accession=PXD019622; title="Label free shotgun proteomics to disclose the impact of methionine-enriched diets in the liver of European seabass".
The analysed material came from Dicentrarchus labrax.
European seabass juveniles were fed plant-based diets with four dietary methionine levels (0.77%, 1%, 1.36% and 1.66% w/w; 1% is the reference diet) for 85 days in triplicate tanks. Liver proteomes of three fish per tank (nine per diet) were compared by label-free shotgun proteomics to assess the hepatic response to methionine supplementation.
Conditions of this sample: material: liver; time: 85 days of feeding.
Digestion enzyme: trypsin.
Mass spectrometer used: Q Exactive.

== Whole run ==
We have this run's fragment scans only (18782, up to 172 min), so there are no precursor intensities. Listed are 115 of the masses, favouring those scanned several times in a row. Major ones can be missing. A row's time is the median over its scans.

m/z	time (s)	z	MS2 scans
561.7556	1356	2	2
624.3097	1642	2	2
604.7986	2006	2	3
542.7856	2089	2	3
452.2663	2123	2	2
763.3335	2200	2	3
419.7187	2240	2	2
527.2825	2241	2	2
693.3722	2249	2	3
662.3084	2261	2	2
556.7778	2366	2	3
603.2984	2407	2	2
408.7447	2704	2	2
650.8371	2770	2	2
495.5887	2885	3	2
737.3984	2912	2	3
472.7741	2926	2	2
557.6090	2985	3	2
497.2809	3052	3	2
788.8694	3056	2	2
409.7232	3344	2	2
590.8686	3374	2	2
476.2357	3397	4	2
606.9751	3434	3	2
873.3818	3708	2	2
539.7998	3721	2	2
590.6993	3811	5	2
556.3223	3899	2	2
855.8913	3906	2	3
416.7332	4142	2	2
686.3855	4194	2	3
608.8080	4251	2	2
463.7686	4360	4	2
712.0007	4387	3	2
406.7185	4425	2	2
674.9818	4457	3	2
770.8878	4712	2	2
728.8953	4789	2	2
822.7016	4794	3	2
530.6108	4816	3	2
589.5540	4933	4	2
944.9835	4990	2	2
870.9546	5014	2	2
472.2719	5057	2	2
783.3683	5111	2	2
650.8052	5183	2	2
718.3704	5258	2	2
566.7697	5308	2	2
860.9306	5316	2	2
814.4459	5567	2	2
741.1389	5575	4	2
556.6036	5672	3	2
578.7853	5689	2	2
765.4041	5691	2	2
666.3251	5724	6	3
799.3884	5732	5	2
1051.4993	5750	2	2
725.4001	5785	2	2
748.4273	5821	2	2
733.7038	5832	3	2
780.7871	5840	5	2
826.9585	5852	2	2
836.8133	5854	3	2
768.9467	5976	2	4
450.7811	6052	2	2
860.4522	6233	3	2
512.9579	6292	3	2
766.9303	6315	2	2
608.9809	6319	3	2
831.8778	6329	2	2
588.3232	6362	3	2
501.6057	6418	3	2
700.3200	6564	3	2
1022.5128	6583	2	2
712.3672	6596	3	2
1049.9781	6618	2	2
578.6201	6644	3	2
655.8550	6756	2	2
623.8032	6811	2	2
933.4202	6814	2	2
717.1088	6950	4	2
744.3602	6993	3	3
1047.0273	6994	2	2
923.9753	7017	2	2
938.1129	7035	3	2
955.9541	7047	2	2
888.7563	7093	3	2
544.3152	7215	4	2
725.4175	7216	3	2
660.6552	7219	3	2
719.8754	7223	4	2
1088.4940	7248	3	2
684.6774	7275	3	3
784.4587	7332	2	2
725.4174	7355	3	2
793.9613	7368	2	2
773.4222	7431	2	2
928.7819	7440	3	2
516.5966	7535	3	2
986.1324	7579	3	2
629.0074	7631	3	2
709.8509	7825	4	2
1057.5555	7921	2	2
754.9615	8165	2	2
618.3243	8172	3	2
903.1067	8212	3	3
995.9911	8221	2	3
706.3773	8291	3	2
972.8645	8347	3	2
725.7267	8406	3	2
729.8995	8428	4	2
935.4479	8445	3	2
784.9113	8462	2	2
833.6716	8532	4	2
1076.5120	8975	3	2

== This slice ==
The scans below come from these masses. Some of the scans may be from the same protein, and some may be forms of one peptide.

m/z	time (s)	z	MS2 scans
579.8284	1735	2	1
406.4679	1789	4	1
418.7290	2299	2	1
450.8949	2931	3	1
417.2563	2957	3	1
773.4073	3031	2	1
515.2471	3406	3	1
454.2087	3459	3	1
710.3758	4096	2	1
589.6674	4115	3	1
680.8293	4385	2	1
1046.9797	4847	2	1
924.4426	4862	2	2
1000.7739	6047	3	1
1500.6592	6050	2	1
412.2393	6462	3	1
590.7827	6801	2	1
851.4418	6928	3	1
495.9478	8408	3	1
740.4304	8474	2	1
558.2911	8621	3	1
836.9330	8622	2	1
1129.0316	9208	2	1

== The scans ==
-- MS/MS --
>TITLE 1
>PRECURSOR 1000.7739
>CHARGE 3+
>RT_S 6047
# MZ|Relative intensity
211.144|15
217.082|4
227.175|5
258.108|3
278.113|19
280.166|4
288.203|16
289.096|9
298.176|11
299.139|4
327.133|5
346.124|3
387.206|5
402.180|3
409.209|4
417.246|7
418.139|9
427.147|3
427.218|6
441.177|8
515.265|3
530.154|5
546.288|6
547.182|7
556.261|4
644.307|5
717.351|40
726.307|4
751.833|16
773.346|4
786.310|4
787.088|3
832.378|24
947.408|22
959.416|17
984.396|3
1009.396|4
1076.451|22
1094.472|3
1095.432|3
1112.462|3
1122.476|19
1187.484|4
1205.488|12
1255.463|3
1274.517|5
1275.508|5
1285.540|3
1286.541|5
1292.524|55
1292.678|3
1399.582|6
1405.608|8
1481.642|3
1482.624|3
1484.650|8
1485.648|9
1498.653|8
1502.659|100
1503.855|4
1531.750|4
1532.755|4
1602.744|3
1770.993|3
Possible peptides:
#1 LLC(cam)QEEGEYYNVPISEEDDGNEELR (99%)
Source protein: Protein kinase C (prkcaa, A0A8C4HHG7)
Ion assignments: 288.203 [y2] | 417.246 [y3] | 546.288 [y4] | 717.351 [y6] | 832.378 [y7] | 947.408 [y8] | 1076.451 [y9] | 1205.488 [y10] | 1292.524 [y11] | 1405.608 [y12] | 1502.659 [y13] | 751.833 [y13 2+] | 227.175 [b2] | 387.206 [b3] | 515.265 [b4] | 644.307 [b5] | 773.346 [b6] | 959.416 [b8] | 1122.476 [b9] | 1285.540 [b10] | 1399.582 [b11] | 1498.653 [b12] | 1187.484 [y10-H2O] | 1274.517 [y11-H2O] | 1275.508 [y11-NH3] | 1484.650 [y13-H2O] | 211.144 [PI internal] | 217.082 [SE internal] | 258.108 [QE internal] | 278.113 [YN internal] | 280.166 [PIS-H2O internal] | 289.096 [C(cam)Q internal] | 298.176 [PIS internal] | 299.139 [YY-CO internal] | 327.133 [YY internal] | 346.124 [SEE internal] | 402.180 [LC(cam)Q internal] | 418.139 [C(cam)QE internal] | 427.218 [PISE internal] | 441.177 [YYN internal] | 547.182 [C(cam)QEE internal] | 556.261 [PISEE internal] | 1286.541 [b10 isotope] | 1485.648 [y13-H2O isotope]

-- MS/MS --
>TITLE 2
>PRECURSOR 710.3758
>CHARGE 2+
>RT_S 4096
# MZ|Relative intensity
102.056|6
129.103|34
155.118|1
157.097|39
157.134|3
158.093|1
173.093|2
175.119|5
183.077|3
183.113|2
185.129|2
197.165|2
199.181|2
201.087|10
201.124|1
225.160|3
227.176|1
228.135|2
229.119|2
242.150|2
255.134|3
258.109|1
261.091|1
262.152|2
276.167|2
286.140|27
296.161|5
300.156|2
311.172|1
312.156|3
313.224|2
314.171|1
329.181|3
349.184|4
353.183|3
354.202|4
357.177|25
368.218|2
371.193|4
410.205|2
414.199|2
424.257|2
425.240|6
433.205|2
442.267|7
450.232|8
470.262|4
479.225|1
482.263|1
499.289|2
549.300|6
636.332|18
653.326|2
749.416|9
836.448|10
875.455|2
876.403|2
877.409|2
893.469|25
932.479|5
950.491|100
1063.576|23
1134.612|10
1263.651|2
Possible peptides:
#1 GVEALGGSLSVTSSR (99%)
Source protein: Ubiquinol-cytochrome c reductase core protein 2a (LOC127356605, A0A8C4GW69)
Ion assignments: 175.119 [y1] | 262.152 [y2] | 349.184 [y3] | 450.232 [y4] | 549.300 [y5] | 636.332 [y6] | 749.416 [y7] | 836.448 [y8] | 893.469 [y9] | 950.491 [y10] | 1063.576 [y11] | 1134.612 [y12] | 1263.651 [y13] | 157.097 [b2] | 286.140 [b3] | 357.177 [b4] | 470.262 [b5] | 158.093 [y1-NH3] | 433.205 [y4-NH3] | 875.455 [y9-H2O] | 932.479 [y10-H2O] | 653.326 [b8-H2O] | 129.103 [a2] | 329.181 [a4] | 442.267 [a5] | 157.134 [AL-CO internal] | 173.093 [EA-CO internal] | 183.077 [EA-H2O internal] | 183.113 [SL-H2O internal] | 185.129 [AL internal] | 201.087 [EA internal] | 201.124 [SL internal] | 228.135 [LGG internal] | 229.119 [VE internal] | 242.150 [ALG internal] | 296.161 [EAL-H2O internal] | 300.156 [VEA internal] | 314.171 [EAL internal] | 371.193 [EALG internal] | 102.056 [immonium E]

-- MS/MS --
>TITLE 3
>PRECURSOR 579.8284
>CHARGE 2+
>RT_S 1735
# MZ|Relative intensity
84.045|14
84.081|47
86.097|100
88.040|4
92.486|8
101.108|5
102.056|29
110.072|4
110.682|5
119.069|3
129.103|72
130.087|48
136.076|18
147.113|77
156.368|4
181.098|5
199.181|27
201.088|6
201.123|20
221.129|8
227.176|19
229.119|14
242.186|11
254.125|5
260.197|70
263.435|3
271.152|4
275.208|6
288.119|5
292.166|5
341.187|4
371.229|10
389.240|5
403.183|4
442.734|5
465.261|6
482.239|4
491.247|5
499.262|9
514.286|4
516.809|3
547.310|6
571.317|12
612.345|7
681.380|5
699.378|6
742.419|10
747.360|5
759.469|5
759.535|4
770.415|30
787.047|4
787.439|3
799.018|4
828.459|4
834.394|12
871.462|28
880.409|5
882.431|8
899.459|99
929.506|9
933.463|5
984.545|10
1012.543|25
Possible peptides:
#1 NREVLSAELK (99%)
Source protein: Glutathione S-transferase rho (A0A8P4G7K0)
Ion assignments: 147.113 [y1] | 260.197 [y2] | 389.240 [y3] | 547.310 [y5] | 759.469 [y7] | 271.152 [b2] | 499.262 [b4] | 612.345 [b5] | 699.378 [b6] | 770.415 [b7] | 899.459 [b8] | 1012.543 [b9] | 129.103 [y1-H2O] | 130.087 [y1-NH3] | 242.186 [y2-H2O] | 371.229 [y3-H2O] | 254.125 [b2-NH3] | 482.239 [b4-NH3] | 341.187 [b6-H2O 2+] | 882.431 [b8-NH3] | 742.419 [a7] | 871.462 [a8] | 984.545 [a9] | 571.317 [p-NH3 2+] | 201.088 [AE internal] | 201.123 [LS internal] | 229.119 [EV internal] | 288.119 [SAE internal] | 84.045 [immonium E-H2O] | 84.081 [immonium K-NH3] | 86.097 [immonium L/I] | 101.108 [immonium K] | 102.056 [immonium E]
Likely also present: LLVSGAGASQEK [z=2] - 227.176 [b2] | 491.247 [y4] | 747.360 [y8] | 834.394 [y9] | 933.463 [y10]

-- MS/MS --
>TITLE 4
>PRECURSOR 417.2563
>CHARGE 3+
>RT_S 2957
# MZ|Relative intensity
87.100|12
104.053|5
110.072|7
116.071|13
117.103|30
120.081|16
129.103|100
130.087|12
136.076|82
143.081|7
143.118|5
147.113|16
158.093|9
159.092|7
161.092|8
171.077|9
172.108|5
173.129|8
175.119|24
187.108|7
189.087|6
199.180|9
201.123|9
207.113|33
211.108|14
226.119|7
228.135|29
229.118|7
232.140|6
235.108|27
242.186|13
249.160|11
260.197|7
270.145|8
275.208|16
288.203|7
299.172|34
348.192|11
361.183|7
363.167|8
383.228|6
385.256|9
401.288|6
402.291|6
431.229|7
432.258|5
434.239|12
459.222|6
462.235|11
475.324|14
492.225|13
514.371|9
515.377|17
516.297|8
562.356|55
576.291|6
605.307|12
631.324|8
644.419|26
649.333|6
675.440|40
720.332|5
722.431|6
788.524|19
Possible peptides:
#1 VQAYIISSLKK (99%)
Source protein: EH domain-containing protein 1 (ehd1a, A0A8C4GNZ1)
Ion assignments: 147.113 [y1] | 275.208 [y2] | 475.324 [y4] | 562.356 [y5] | 675.440 [y6] | 788.524 [y7] | 228.135 [b2] | 299.172 [b3] | 462.235 [b4] | 129.103 [y1-H2O] | 130.087 [y1-NH3] | 211.108 [b2-NH3] | 434.239 [a4] | 348.192 [AYI internal] | 363.167 [QAY internal] | 136.076 [immonium Y]

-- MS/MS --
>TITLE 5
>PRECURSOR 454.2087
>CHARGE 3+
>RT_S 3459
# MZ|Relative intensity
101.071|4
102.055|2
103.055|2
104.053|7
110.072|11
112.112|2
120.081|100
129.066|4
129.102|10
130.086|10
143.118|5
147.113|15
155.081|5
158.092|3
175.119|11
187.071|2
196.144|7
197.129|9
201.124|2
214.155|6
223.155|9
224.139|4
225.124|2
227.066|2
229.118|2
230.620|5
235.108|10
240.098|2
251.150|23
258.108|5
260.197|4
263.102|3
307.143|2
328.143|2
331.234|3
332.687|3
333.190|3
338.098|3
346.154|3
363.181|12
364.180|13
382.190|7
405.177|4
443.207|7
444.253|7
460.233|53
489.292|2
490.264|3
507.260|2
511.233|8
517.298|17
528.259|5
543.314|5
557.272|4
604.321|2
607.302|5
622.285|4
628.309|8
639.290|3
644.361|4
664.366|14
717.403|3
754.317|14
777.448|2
Possible peptides:
#1 HLMEQDFPGMR (99%)
Source protein: EH domain-containing protein 1 (ehd1a, A0A8C4GNZ1)
Ion assignments: 175.119 [y1] | 363.181 [y3] | 460.233 [y4] | 230.620 [y4 2+] | 607.302 [y5] | 251.150 [b2] | 382.190 [b3] | 511.233 [b4] | 639.290 [b5] | 754.317 [b6] | 158.092 [y1-NH3] | 346.154 [y3-NH3] | 443.207 [y4-NH3] | 364.180 [b3-H2O] | 223.155 [a2] | 155.081 [PG internal] | 235.108 [DF-CO internal] | 240.098 [EQ-H2O internal] | 258.108 [EQ internal] | 263.102 [DF internal] | 101.071 [immonium Q] | 102.055 [immonium E] | 104.053 [immonium M] | 110.072 [immonium H] | 120.081 [immonium F]

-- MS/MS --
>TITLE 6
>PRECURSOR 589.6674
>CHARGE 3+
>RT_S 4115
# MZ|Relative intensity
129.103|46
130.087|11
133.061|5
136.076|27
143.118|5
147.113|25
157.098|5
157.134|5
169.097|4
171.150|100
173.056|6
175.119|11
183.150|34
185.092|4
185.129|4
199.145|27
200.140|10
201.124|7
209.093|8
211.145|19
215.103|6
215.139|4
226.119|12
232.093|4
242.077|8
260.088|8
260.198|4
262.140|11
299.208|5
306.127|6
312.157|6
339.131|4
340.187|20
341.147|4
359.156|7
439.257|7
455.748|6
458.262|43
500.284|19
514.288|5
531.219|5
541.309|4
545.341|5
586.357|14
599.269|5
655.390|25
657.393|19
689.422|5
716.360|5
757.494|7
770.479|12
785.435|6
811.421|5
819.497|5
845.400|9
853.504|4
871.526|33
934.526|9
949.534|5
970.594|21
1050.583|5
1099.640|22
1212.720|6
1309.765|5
Possible peptides:
#1 VVDGSPIEVTLAKPVDK (99%)
Source protein: APOBEC1 complementation factor (a1cf, A0A8C4F0L1)
Ion assignments: 147.113 [y1] | 262.140 [y2] | 458.262 [y4] | 586.357 [y5] | 657.393 [y6] | 770.479 [y7] | 871.526 [y8] | 970.594 [y9] | 1099.640 [y10] | 1212.720 [y11] | 1309.765 [y12] | 655.390 [y12 2+] | 199.145 [b2] | 129.103 [y1-H2O] | 130.087 [y1-NH3] | 171.150 [a2] | 157.098 [SP-CO internal] | 157.134 [LA-CO internal] | 173.056 [DG internal] | 183.150 [PI-CO internal] | 185.092 [SP internal] | 185.129 [LA internal] | 200.140 [AK internal] | 201.124 [VT internal] | 211.145 [PI internal] | 215.103 [VD internal] | 215.139 [TL internal] | 242.077 [DGS-H2O internal] | 260.088 [DGS internal] | 312.157 [PVD internal] | 340.187 [PIE internal] | 359.156 [VDGS internal] | 439.257 [PIEV internal]

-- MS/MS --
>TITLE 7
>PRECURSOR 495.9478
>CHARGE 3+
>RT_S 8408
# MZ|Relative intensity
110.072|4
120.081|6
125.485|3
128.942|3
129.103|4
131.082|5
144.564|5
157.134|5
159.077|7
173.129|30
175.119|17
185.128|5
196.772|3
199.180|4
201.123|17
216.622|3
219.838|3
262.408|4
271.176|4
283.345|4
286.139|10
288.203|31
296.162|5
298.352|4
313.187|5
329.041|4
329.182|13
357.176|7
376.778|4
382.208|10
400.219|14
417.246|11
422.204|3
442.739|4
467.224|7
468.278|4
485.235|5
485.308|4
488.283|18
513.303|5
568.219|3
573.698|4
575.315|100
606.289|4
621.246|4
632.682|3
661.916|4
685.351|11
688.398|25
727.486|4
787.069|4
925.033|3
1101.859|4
Possible peptides:
#1 SLQALGDIISAELR (99%)
Source protein: Phenylalanine--tRNA ligase alpha subunit (farsa, A0A8C4HAG0)
Ion assignments: 175.119 [y1] | 288.203 [y2] | 417.246 [y3] | 488.283 [y4] | 575.315 [y5] | 688.398 [y6] | 201.123 [b2] | 329.182 [b3] | 400.219 [b4] | 513.303 [b5] | 685.351 [b7] | 271.176 [y2-NH3] | 382.208 [b4-H2O] | 173.129 [a2] | 485.308 [a5] | 131.082 [SA-CO internal] | 157.134 [AL-CO internal] | 159.077 [SA internal] | 185.128 [AL internal] | 286.139 [LGD internal] | 313.187 [LQA internal] | 357.176 [ALGD internal]

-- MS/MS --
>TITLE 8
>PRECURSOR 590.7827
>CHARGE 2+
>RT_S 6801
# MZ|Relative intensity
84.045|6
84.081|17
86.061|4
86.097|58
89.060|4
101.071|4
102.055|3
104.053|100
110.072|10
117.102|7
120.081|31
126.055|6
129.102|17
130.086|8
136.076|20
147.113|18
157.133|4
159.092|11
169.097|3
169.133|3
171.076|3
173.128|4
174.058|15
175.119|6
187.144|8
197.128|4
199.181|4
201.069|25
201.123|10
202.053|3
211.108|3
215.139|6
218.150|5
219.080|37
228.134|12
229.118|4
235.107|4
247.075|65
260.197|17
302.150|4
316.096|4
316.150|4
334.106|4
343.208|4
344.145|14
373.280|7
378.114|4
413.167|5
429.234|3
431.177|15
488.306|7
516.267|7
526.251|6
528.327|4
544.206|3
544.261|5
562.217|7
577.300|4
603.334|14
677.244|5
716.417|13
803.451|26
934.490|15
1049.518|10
Possible peptides: no confident match

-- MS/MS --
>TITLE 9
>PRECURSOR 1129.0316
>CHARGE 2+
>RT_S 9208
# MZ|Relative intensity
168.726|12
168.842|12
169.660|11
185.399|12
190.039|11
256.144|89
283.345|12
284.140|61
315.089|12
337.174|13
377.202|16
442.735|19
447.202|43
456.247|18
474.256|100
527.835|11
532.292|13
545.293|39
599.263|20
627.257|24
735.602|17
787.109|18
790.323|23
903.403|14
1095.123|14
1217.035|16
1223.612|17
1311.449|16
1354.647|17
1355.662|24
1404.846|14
Possible peptides:
#1 C(pyrocam)TVPWYIMTSEFTLAPTEK (35%)
Source protein: UDP-N-acetylglucosamine pyrophosphorylase 1, like 1 (A0A8C4DXC2), if the peptide is right
Ion assignments: 377.202 [y3] | 474.256 [y4] | 545.293 [y5] | 1223.612 [y11] | 1354.647 [y12] | 627.257 [b5] | 790.323 [b6] | 903.403 [b7] | 456.247 [y4-H2O] | 599.263 [a5] | 447.202 [PWY internal] | 1355.662 [y12 isotope]

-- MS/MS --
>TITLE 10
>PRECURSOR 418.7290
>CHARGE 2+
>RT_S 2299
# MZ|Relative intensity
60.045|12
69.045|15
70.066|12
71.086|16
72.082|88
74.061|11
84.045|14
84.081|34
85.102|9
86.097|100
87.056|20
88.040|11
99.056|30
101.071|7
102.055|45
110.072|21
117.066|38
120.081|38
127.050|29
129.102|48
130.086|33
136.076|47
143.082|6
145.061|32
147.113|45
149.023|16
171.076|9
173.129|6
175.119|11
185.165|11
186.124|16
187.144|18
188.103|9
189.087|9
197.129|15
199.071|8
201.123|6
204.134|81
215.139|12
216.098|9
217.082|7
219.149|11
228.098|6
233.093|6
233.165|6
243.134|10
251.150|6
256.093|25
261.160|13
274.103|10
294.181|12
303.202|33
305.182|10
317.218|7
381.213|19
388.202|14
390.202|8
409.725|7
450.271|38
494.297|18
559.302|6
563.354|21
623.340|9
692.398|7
Possible peptides:
#1 GSEIFVGK (99%)
Source protein: APOBEC1 complementation factor (a1cf, A0A8C4F0L1)
Ion assignments: 147.113 [y1] | 204.134 [y2] | 303.202 [y3] | 450.271 [y4] | 563.354 [y5] | 692.398 [y6] | 145.061 [b2] | 274.103 [b3] | 129.102 [y1-H2O] | 130.086 [y1-NH3] | 186.124 [y2-H2O] | 381.213 [y7-H2O 2+] | 127.050 [b2-H2O] | 256.093 [b3-H2O] | 117.066 [a2] | 409.725 [p-H2O 2+] | 189.087 [SE-CO internal] | 199.071 [SE-H2O internal] | 215.139 [EI-CO internal] | 217.082 [SE internal] | 233.165 [IF-CO internal] | 243.134 [EI internal] | 261.160 [IF internal] | 390.202 [EIF internal] | 60.045 [immonium S] | 72.082 [immonium V] | 84.045 [immonium E-H2O] | 84.081 [immonium K-NH3] | 86.097 [immonium L/I] | 102.055 [immonium E] | 120.081 [immonium F]

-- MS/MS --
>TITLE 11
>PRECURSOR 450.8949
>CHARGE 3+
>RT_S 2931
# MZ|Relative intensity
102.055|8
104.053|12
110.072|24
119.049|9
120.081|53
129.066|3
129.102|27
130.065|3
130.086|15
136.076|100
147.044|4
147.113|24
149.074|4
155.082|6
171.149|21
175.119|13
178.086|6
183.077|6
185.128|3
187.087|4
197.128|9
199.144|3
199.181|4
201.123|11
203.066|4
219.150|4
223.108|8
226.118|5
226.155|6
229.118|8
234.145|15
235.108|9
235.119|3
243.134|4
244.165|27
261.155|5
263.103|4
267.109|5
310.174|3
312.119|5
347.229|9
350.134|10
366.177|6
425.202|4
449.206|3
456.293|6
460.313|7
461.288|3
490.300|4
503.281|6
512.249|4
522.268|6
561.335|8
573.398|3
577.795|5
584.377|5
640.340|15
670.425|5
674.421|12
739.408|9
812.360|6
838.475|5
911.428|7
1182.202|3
Possible peptides:
#1 YSDFVVHEINK (99%)
Source protein: Pseudouridylate synthase 7 homolog (pus7, A0A8P4FY97)
Ion assignments: 147.113 [y1] | 261.155 [y2] | 503.281 [y4] | 640.340 [y5] | 739.408 [y6] | 838.475 [y7] | 129.102 [y1-H2O] | 130.086 [y1-NH3] | 223.108 [a2] | 171.149 [VV-CO internal] | 199.144 [VV internal] | 203.066 [SD internal] | 235.108 [DF-CO internal] | 243.134 [EI internal] | 263.103 [DF internal] | 267.109 [HE internal] | 350.134 [SDF internal] | 366.177 [VHE internal] | 449.206 [SDFV internal] | 102.055 [immonium E] | 110.072 [immonium H] | 120.081 [immonium F] | 136.076 [immonium Y]

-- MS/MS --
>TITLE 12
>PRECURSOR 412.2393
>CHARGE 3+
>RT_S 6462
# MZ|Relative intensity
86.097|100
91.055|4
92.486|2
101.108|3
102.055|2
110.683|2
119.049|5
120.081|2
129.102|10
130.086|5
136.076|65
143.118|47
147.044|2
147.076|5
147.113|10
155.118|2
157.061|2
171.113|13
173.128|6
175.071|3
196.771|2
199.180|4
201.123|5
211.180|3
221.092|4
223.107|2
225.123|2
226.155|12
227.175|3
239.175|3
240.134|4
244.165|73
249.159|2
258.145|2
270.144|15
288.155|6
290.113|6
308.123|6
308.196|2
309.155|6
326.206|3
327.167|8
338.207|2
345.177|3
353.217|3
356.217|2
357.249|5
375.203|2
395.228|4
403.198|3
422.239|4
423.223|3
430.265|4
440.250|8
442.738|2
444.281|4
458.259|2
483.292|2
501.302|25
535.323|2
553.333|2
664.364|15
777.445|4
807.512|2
Possible peptides:
#1 GLSSLLYGSIPK (99%)
Source protein: Uncharacterized protein (slc25a1b, A0A8P4GNK8)
Ion assignments: 147.113 [y1] | 244.165 [y2] | 357.249 [y3] | 444.281 [y4] | 501.302 [y5] | 664.364 [y6] | 777.445 [y7] | 171.113 [b2] | 258.145 [b3] | 345.177 [b4] | 458.259 [b5] | 129.102 [y1-H2O] | 130.086 [y1-NH3] | 226.155 [y2-H2O] | 483.292 [y5-H2O] | 240.134 [b3-H2O] | 327.167 [b4-H2O] | 440.250 [b5-H2O] | 553.333 [b6-H2O] | 143.118 [a2] | 430.265 [a5] | 147.076 [SS-CO internal] | 157.061 [SS-H2O internal] | 173.128 [LS-CO internal] | 175.071 [SS internal] | 199.180 [LL-CO internal] | 201.123 [LS internal] | 221.092 [YG internal] | 227.175 [LL internal] | 270.144 [LSS-H2O internal] | 288.155 [LSS internal] | 290.113 [YGS-H2O internal] | 308.123 [YGS internal] | 86.097 [immonium L/I] | 101.108 [immonium K] | 136.076 [immonium Y]

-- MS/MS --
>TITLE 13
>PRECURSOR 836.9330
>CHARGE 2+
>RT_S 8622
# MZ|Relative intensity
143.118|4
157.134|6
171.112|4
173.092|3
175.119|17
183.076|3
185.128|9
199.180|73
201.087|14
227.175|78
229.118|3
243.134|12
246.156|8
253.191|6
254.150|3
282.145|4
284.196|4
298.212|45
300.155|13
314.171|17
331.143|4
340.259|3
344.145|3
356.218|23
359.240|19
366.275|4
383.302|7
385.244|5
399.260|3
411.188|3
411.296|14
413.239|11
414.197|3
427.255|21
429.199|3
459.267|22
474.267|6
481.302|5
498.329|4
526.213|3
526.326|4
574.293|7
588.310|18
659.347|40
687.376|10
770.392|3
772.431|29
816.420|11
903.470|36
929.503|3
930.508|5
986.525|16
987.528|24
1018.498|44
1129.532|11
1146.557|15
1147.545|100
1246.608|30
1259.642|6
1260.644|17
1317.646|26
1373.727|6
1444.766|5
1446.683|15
Possible peptides:
#1 LLEAVEDMLANDIAR (99%)
Source protein: EH domain-containing protein 1 (ehd1a, A0A8C4GNZ1)
Ion assignments: 175.119 [y1] | 246.156 [y2] | 359.240 [y3] | 474.267 [y4] | 588.310 [y5] | 659.347 [y6] | 772.431 [y7] | 903.470 [y8] | 1018.498 [y9] | 1147.545 [y10] | 1246.608 [y11] | 1317.646 [y12] | 1446.683 [y13] | 227.175 [b2] | 356.218 [b3] | 427.255 [b4] | 526.326 [b5] | 770.392 [b7] | 1129.532 [y10-H2O] | 199.180 [a2] | 399.260 [a4] | 498.329 [a5] | 143.118 [AV-CO internal] | 157.134 [LA-CO internal] | 171.112 [AV internal] | 173.092 [EA-CO internal] | 183.076 [EA-H2O internal] | 185.128 [LA internal] | 201.087 [EA internal] | 229.118 [VE internal] | 243.134 [LE internal] | 282.145 [EAV-H2O internal] | 300.155 [EAV internal] | 314.171 [LEA internal] | 344.145 [VED internal] | 413.239 [LEAV internal] | 414.197 [LAND internal] | 429.199 [EAVE internal]

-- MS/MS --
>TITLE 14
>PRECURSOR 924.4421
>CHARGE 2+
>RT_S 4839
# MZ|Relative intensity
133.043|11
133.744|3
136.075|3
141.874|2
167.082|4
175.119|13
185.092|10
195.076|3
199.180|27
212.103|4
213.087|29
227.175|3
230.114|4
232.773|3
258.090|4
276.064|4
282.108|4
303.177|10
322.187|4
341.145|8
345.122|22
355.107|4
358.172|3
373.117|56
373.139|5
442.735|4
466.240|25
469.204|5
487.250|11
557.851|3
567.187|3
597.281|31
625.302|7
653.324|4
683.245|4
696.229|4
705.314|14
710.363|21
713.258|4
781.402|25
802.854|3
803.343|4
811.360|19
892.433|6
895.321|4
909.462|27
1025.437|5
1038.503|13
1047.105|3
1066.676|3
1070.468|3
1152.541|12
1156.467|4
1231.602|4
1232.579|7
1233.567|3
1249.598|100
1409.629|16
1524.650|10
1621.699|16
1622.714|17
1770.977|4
Possible peptides:
#1 LIPDC(cam)PNEQALMYQR (99%)
Source protein: Glutathione S-transferase rho (A0A8P4G7K0)
Ion assignments: 175.119 [y1] | 303.177 [y2] | 466.240 [y3] | 597.281 [y4] | 710.363 [y5] | 781.402 [y6] | 909.462 [y7] | 1038.503 [y8] | 1152.541 [y9] | 1249.598 [y10] | 625.302 [y10 2+] | 1409.629 [y11] | 705.314 [y11 2+] | 1524.650 [y12] | 1621.699 [y13] | 811.360 [y13 2+] | 227.175 [b2] | 892.433 [y7-NH3] | 1232.579 [y10-NH3] | 199.180 [a2] | 185.092 [PD-CO internal] | 212.103 [PN internal] | 213.087 [PD internal] | 258.090 [C(cam)P internal] | 276.064 [DC(cam) internal] | 341.145 [PNE internal] | 373.117 [PDC(cam) internal] | 469.204 [PNEQ internal] | 653.324 [PNEQAL internal] | 713.258 [PDC(cam)PNE internal] | 133.043 [immonium C(cam)] | 136.075 [immonium Y] | 1622.714 [y13 isotope]

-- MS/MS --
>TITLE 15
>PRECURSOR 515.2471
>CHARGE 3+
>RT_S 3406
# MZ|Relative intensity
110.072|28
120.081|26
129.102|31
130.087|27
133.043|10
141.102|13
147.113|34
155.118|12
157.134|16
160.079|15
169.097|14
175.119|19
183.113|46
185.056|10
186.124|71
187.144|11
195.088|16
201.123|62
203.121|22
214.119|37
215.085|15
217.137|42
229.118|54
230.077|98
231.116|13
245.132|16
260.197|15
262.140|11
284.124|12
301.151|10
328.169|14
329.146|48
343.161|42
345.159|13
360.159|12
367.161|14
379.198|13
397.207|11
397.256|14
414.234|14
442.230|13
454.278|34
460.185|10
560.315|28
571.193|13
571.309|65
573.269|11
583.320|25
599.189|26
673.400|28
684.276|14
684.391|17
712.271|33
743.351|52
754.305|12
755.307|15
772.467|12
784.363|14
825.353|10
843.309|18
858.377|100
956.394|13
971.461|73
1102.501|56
Possible peptides:
#1 LDNVMLDC(cam)EGHIK (99%)
Source protein: Protein kinase C (prkcaa, A0A8C4HHG7)
Ion assignments: 147.113 [y1] | 260.197 [y2] | 397.256 [y3] | 454.278 [y4] | 583.320 [y5] | 743.351 [y6] | 858.377 [y7] | 971.461 [y8] | 1102.501 [y9] | 229.118 [b2] | 343.161 [b3] | 442.230 [b4] | 573.269 [b5] | 129.102 [y1-H2O] | 130.087 [y1-NH3] | 201.123 [a2] | 414.234 [a4] | 329.146 [DNV internal] | 345.159 [NVM internal] | 360.159 [MLD internal] | 460.185 [DNVM internal] | 110.072 [immonium H] | 133.043 [immonium C(cam)]

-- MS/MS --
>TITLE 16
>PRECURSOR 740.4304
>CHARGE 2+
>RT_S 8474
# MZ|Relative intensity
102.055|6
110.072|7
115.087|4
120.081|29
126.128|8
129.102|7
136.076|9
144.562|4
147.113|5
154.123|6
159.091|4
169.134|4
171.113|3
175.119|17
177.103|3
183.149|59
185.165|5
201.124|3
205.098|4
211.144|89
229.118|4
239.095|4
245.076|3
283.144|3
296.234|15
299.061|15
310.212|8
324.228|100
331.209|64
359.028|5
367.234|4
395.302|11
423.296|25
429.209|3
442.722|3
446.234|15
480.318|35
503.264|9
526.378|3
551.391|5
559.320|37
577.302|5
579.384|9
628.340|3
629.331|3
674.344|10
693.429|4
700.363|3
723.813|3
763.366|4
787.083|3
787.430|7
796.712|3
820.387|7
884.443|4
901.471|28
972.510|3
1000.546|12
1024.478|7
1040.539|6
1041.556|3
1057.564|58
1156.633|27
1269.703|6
Possible peptides: not identified

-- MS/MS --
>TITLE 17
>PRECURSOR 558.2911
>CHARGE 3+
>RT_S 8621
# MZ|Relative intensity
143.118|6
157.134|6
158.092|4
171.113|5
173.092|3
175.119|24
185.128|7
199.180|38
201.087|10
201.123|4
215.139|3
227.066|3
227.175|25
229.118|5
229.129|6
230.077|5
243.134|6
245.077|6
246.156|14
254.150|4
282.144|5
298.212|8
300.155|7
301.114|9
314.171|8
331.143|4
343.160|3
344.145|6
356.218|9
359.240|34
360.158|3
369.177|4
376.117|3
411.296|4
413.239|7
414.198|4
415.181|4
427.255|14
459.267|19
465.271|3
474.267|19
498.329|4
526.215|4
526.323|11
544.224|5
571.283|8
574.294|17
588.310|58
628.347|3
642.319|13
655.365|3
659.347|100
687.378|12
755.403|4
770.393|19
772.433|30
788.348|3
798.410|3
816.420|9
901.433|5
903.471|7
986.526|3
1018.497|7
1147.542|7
Same neutral mass as scan 13, in a different charge state and at about the same time. Recurring here: scan 13's y3, y4, y5, y6, y7, y8, y9 and y10.
Possible peptides:
#1 LLEAVEDMLANDIAR (99%)
Source protein: EH domain-containing protein 1 (ehd1a, A0A8C4GNZ1)
Ion assignments: 175.119 [y1] | 246.156 [y2] | 359.240 [y3] | 474.267 [y4] | 588.310 [y5] | 659.347 [y6] | 772.433 [y7] | 903.471 [y8] | 1018.497 [y9] | 1147.542 [y10] | 227.175 [b2] | 356.218 [b3] | 427.255 [b4] | 526.323 [b5] | 655.365 [b6] | 770.393 [b7] | 901.433 [b8] | 158.092 [y1-NH3] | 229.129 [y2-NH3] | 571.283 [y5-NH3] | 642.319 [y6-NH3] | 755.403 [y7-NH3] | 199.180 [a2] | 498.329 [a5] | 143.118 [AV-CO internal] | 157.134 [LA-CO internal] | 171.113 [AV internal] | 173.092 [EA-CO internal] | 185.128 [LA internal] | 201.087 [EA internal] | 201.123 [VE-CO internal] | 215.139 [LE-CO internal] | 227.066 [ED-H2O internal] | 229.118 [VE internal] | 230.077 [ND internal] | 243.134 [LE internal] | 245.077 [ED internal] | 282.144 [EAV-H2O internal] | 300.155 [EAV internal] | 301.114 [AND internal] | 314.171 [LEA internal] | 343.160 [NDI internal] | 344.145 [VED internal] | 360.158 [DML internal] | 376.117 [EDM internal] | 413.239 [LEAV internal] | 414.198 [LAND internal] | 415.181 [AVED internal]

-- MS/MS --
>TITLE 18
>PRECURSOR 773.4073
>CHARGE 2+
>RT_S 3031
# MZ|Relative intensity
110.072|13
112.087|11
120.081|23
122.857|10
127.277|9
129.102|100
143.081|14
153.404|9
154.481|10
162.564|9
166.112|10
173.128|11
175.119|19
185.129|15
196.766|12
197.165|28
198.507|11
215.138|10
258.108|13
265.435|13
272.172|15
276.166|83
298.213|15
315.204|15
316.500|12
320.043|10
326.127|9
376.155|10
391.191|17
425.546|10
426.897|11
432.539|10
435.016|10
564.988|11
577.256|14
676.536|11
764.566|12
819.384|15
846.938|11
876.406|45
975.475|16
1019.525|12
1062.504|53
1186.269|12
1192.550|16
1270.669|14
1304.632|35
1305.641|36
Possible peptides:
#1 KILESVGIEADDTR (99%)
Source protein: Large ribosomal subunit protein P2 (A0A8C4NVS8)
Ion assignments: 175.119 [y1] | 276.166 [y2] | 391.191 [y3] | 577.256 [y5] | 819.384 [y7] | 876.406 [y8] | 975.475 [y9] | 1062.504 [y10] | 1304.632 [y12] | 112.087 [immonium R-NH3] | 1305.641 [y12 isotope]

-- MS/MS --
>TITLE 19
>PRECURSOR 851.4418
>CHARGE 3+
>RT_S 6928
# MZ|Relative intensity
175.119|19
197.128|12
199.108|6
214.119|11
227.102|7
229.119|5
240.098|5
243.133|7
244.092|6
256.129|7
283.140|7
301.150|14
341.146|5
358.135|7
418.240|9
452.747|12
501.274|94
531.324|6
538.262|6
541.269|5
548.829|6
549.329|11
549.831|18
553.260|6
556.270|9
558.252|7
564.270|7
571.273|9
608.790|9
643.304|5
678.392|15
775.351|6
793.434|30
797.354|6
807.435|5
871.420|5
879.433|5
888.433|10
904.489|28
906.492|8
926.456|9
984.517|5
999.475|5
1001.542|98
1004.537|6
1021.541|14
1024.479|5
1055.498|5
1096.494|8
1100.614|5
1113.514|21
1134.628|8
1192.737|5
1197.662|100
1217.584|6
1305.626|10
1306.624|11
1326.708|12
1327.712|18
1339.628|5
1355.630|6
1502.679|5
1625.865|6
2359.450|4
Possible peptides:
#1 AAASPSASLDQNIEPVPPEFIGSVR (99%)
Source protein: UDP-N-acetylglucosamine pyrophosphorylase 1, like 1 (A0A8C4DXC2)
Ion assignments: 175.119 [y1] | 418.240 [y4] | 531.324 [y5] | 678.392 [y6] | 807.435 [y7] | 904.489 [y8] | 452.747 [y8 2+] | 1001.542 [y9] | 501.274 [y9 2+] | 1100.614 [y10] | 1197.662 [y11] | 1326.708 [y12] | 214.119 [b3] | 301.150 [b4] | 556.270 [b7] | 643.304 [b8] | 871.420 [b10] | 999.475 [b11] | 1113.514 [b12] | 984.517 [y9-NH3] | 283.140 [b4-H2O] | 538.262 [b7-H2O] | 1096.494 [b12-NH3] | 197.128 [PV internal] | 199.108 [EP-CO internal] | 227.102 [EP internal] | 229.119 [LD internal] | 243.133 [IE internal] | 244.092 [DQ internal] | 256.129 [ASP internal] | 358.135 [DQN internal] | 571.273 [PSASLD internal] | 1327.712 [y12 isotope]

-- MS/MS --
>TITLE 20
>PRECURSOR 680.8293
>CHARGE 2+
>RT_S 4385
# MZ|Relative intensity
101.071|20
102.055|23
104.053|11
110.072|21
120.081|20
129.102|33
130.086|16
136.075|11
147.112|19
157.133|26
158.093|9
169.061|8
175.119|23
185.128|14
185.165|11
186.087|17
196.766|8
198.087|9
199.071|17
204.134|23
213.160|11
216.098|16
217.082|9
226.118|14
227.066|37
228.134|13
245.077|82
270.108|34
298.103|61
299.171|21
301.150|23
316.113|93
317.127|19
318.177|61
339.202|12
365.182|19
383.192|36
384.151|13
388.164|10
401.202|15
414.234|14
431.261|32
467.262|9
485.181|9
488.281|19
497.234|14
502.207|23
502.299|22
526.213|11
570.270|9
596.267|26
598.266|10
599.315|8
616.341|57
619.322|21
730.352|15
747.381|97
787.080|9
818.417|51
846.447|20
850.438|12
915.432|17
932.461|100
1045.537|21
Possible peptides:
#1 EDAINAMNALNGK (99%)
Source protein: APOBEC1 complementation factor (a1cf, A0A8C4F0L1)
Ion assignments: 147.112 [y1] | 204.134 [y2] | 318.177 [y3] | 431.261 [y4] | 502.299 [y5] | 616.341 [y6] | 747.381 [y7] | 818.417 [y8] | 932.461 [y9] | 1045.537 [y10] | 245.077 [b2] | 316.113 [b3] | 129.102 [y1-H2O] | 130.086 [y1-NH3] | 301.150 [y3-NH3] | 414.234 [y4-NH3] | 599.315 [y6-NH3] | 730.352 [y7-NH3] | 401.202 [y8-NH3 2+] | 915.432 [y9-NH3] | 227.066 [b2-H2O] | 298.103 [b3-H2O] | 526.213 [b5-NH3] | 596.267 [b6-H2O] | 102.055 [a1] | 217.082 [a2] | 157.133 [AI-CO internal] | 158.093 [NA-CO internal] | 185.128 [AI internal] | 186.087 [NA internal] | 228.134 [IN internal] | 299.171 [AIN internal] | 317.127 [NAM internal] | 388.164 [AMNA internal] | 104.053 [immonium M]

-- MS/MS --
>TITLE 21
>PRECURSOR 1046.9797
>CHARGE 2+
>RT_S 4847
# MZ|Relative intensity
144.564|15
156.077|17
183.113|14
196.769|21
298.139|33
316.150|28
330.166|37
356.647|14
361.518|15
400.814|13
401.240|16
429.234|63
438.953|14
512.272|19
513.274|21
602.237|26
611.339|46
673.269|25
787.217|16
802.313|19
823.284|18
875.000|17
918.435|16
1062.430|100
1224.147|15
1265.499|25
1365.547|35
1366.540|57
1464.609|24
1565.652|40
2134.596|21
Possible peptides:
#1 VSELVTVTSDPYEAC(cam)QSAH (99%)
Source protein: UDP-glucose 6-dehydrogenase (ugdh, A0A8C4ITG8)
Ion assignments: 156.077 [y1] | 602.237 [y5] | 673.269 [y6] | 802.313 [y7] | 1062.430 [y9] | 1365.547 [y12] | 1464.609 [y13] | 1565.652 [y14] | 316.150 [b3] | 429.234 [b4] | 298.139 [b3-H2O] | 611.339 [b6-H2O] | 401.240 [a4] | 330.166 [SEL internal] | 1366.540 [y12 isotope]

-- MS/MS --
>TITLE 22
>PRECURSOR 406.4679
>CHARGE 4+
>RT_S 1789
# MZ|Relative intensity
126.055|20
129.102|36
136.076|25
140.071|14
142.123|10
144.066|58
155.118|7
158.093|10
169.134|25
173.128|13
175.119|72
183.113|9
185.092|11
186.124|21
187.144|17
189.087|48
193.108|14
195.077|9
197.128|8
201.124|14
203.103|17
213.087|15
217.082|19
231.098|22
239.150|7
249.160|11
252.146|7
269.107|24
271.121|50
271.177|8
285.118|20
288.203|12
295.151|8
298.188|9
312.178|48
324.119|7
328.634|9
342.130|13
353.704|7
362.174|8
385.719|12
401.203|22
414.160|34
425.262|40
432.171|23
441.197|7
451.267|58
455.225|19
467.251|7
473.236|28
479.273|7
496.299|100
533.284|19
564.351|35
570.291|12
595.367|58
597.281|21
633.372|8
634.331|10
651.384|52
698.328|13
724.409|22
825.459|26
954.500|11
Possible peptides:
#1 DTGKAPVETEVAIHR (99%)
Source protein: Small ribosomal subunit protein uS10 (RPS20, E6ZI93)
Ion assignments: 175.119 [y1] | 312.178 [y2] | 425.262 [y3] | 496.299 [y4] | 595.367 [y5] | 298.188 [y5 2+] | 724.409 [y6] | 825.459 [y7] | 954.500 [y8] | 217.082 [b2] | 473.236 [b5] | 570.291 [b6] | 158.093 [y1-NH3] | 295.151 [y2-NH3] | 479.273 [y4-NH3] | 353.704 [y6-H2O 2+] | 455.225 [b5-H2O] | 189.087 [a2] | 401.203 [TEVA internal]

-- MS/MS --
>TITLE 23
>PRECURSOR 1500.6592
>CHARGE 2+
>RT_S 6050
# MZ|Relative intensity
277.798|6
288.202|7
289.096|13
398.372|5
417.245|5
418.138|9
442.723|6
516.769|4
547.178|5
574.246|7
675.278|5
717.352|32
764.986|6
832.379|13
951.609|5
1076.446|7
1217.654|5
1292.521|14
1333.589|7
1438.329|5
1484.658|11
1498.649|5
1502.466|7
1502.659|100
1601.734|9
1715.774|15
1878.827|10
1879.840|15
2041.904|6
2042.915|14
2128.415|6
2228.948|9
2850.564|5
Same neutral mass as scan 1, at another charge and at about the same time. Shared peaks include that scan's b12, y2, y3, y6, y7, y9, y11 and y13.
Possible peptides:
#1 LLC(cam)QEEGEYYNVPISEEDDGNEELR (90%)
Source protein: Protein kinase C (prkcaa, A0A8C4HHG7)
Ion assignments: 288.202 [y2] | 417.245 [y3] | 717.352 [y6] | 832.379 [y7] | 1076.446 [y9] | 1292.521 [y11] | 1502.659 [y13] | 1601.734 [y14] | 1715.774 [y15] | 1878.827 [y16] | 2041.904 [y17] | 1498.649 [b12] | 1484.658 [y13-H2O] | 289.096 [C(cam)Q internal] | 418.138 [C(cam)QE internal] | 547.178 [C(cam)QEE internal] | 1879.840 [y16 isotope]

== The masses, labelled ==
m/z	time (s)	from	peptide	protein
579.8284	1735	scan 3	NREVLSAELK	Glutathione S-transferase rho (A0A8P4G7K0)
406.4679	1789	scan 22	DTGKAPVETEVAIHR	RPS20
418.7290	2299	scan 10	GSEIFVGK	a1cf
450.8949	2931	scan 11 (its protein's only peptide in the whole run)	YSDFVVHEINK	pus7 (rests on one peptide)
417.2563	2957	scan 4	VQAYIISSLKK	ehd1a
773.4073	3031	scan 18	KILESVGIEADDTR	Large ribosomal subunit protein P2 (A0A8C4NVS8)
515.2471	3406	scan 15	LDNVMLDC(cam)EGHIK	prkcaa
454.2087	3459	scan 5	HLMEQDFPGMR	ehd1a
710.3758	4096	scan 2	GVEALGGSLSVTSSR	Ubiquinol-cytochrome c reductase core protein 2a (A0A8C4GW69)
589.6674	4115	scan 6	VVDGSPIEVTLAKPVDK	a1cf
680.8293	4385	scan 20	EDAINAMNALNGK	a1cf
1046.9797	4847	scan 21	VSELVTVTSDPYEAC(cam)QSAH	ugdh
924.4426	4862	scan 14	LIPDC(cam)PNEQALMYQR	Glutathione S-transferase rho (A0A8P4G7K0)
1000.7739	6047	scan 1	LLC(cam)QEEGEYYNVPISEEDDGNEELR	prkcaa
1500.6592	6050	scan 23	LLC(cam)QEEGEYYNVPISEEDDGNEELR	prkcaa
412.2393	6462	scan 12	GLSSLLYGSIPK	slc25a1b
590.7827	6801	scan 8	no label	-
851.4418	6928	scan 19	AAASPSASLDQNIEPVPPEFIGSVR	UDP-N-acetylglucosamine pyrophosphorylase 1, like 1 (A0A8C4DXC2)
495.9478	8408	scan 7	SLQALGDIISAELR	farsa
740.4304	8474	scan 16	no label	-
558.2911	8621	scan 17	LLEAVEDMLANDIAR	ehd1a
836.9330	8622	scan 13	LLEAVEDMLANDIAR	ehd1a
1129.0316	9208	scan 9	C(pyrocam)TVPWYIMTSEFTLAPTEK (only a guess)	UDP-N-acetylglucosamine pyrophosphorylase 1, like 1 (A0A8C4DXC2), if the peptide is right

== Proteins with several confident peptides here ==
- Scans 1, 15 and 23: 2 peptides of Protein kinase C (prkcaa, A0A8C4HHG7). These scans cover residues 275-299 and 482-494 of its 688 residues.
- Scans 3 and 14: 2 peptides of Glutathione S-transferase rho (A0A8P4G7K0). These scans cover residues 66-80 and 114-123 of its 203 residues.
- Scans 4, 5, 13 and 17: 3 peptides of EH domain-containing protein 1 (ehd1a, A0A8C4GNZ1). These scans cover residues 80-90, 309-319 and 381-395 of its 540 residues.
- Scans 6, 10 and 20: 3 peptides of APOBEC1 complementation factor (a1cf, A0A8C4F0L1). These scans cover residues 80-87 and 302-331 of its 634 residues.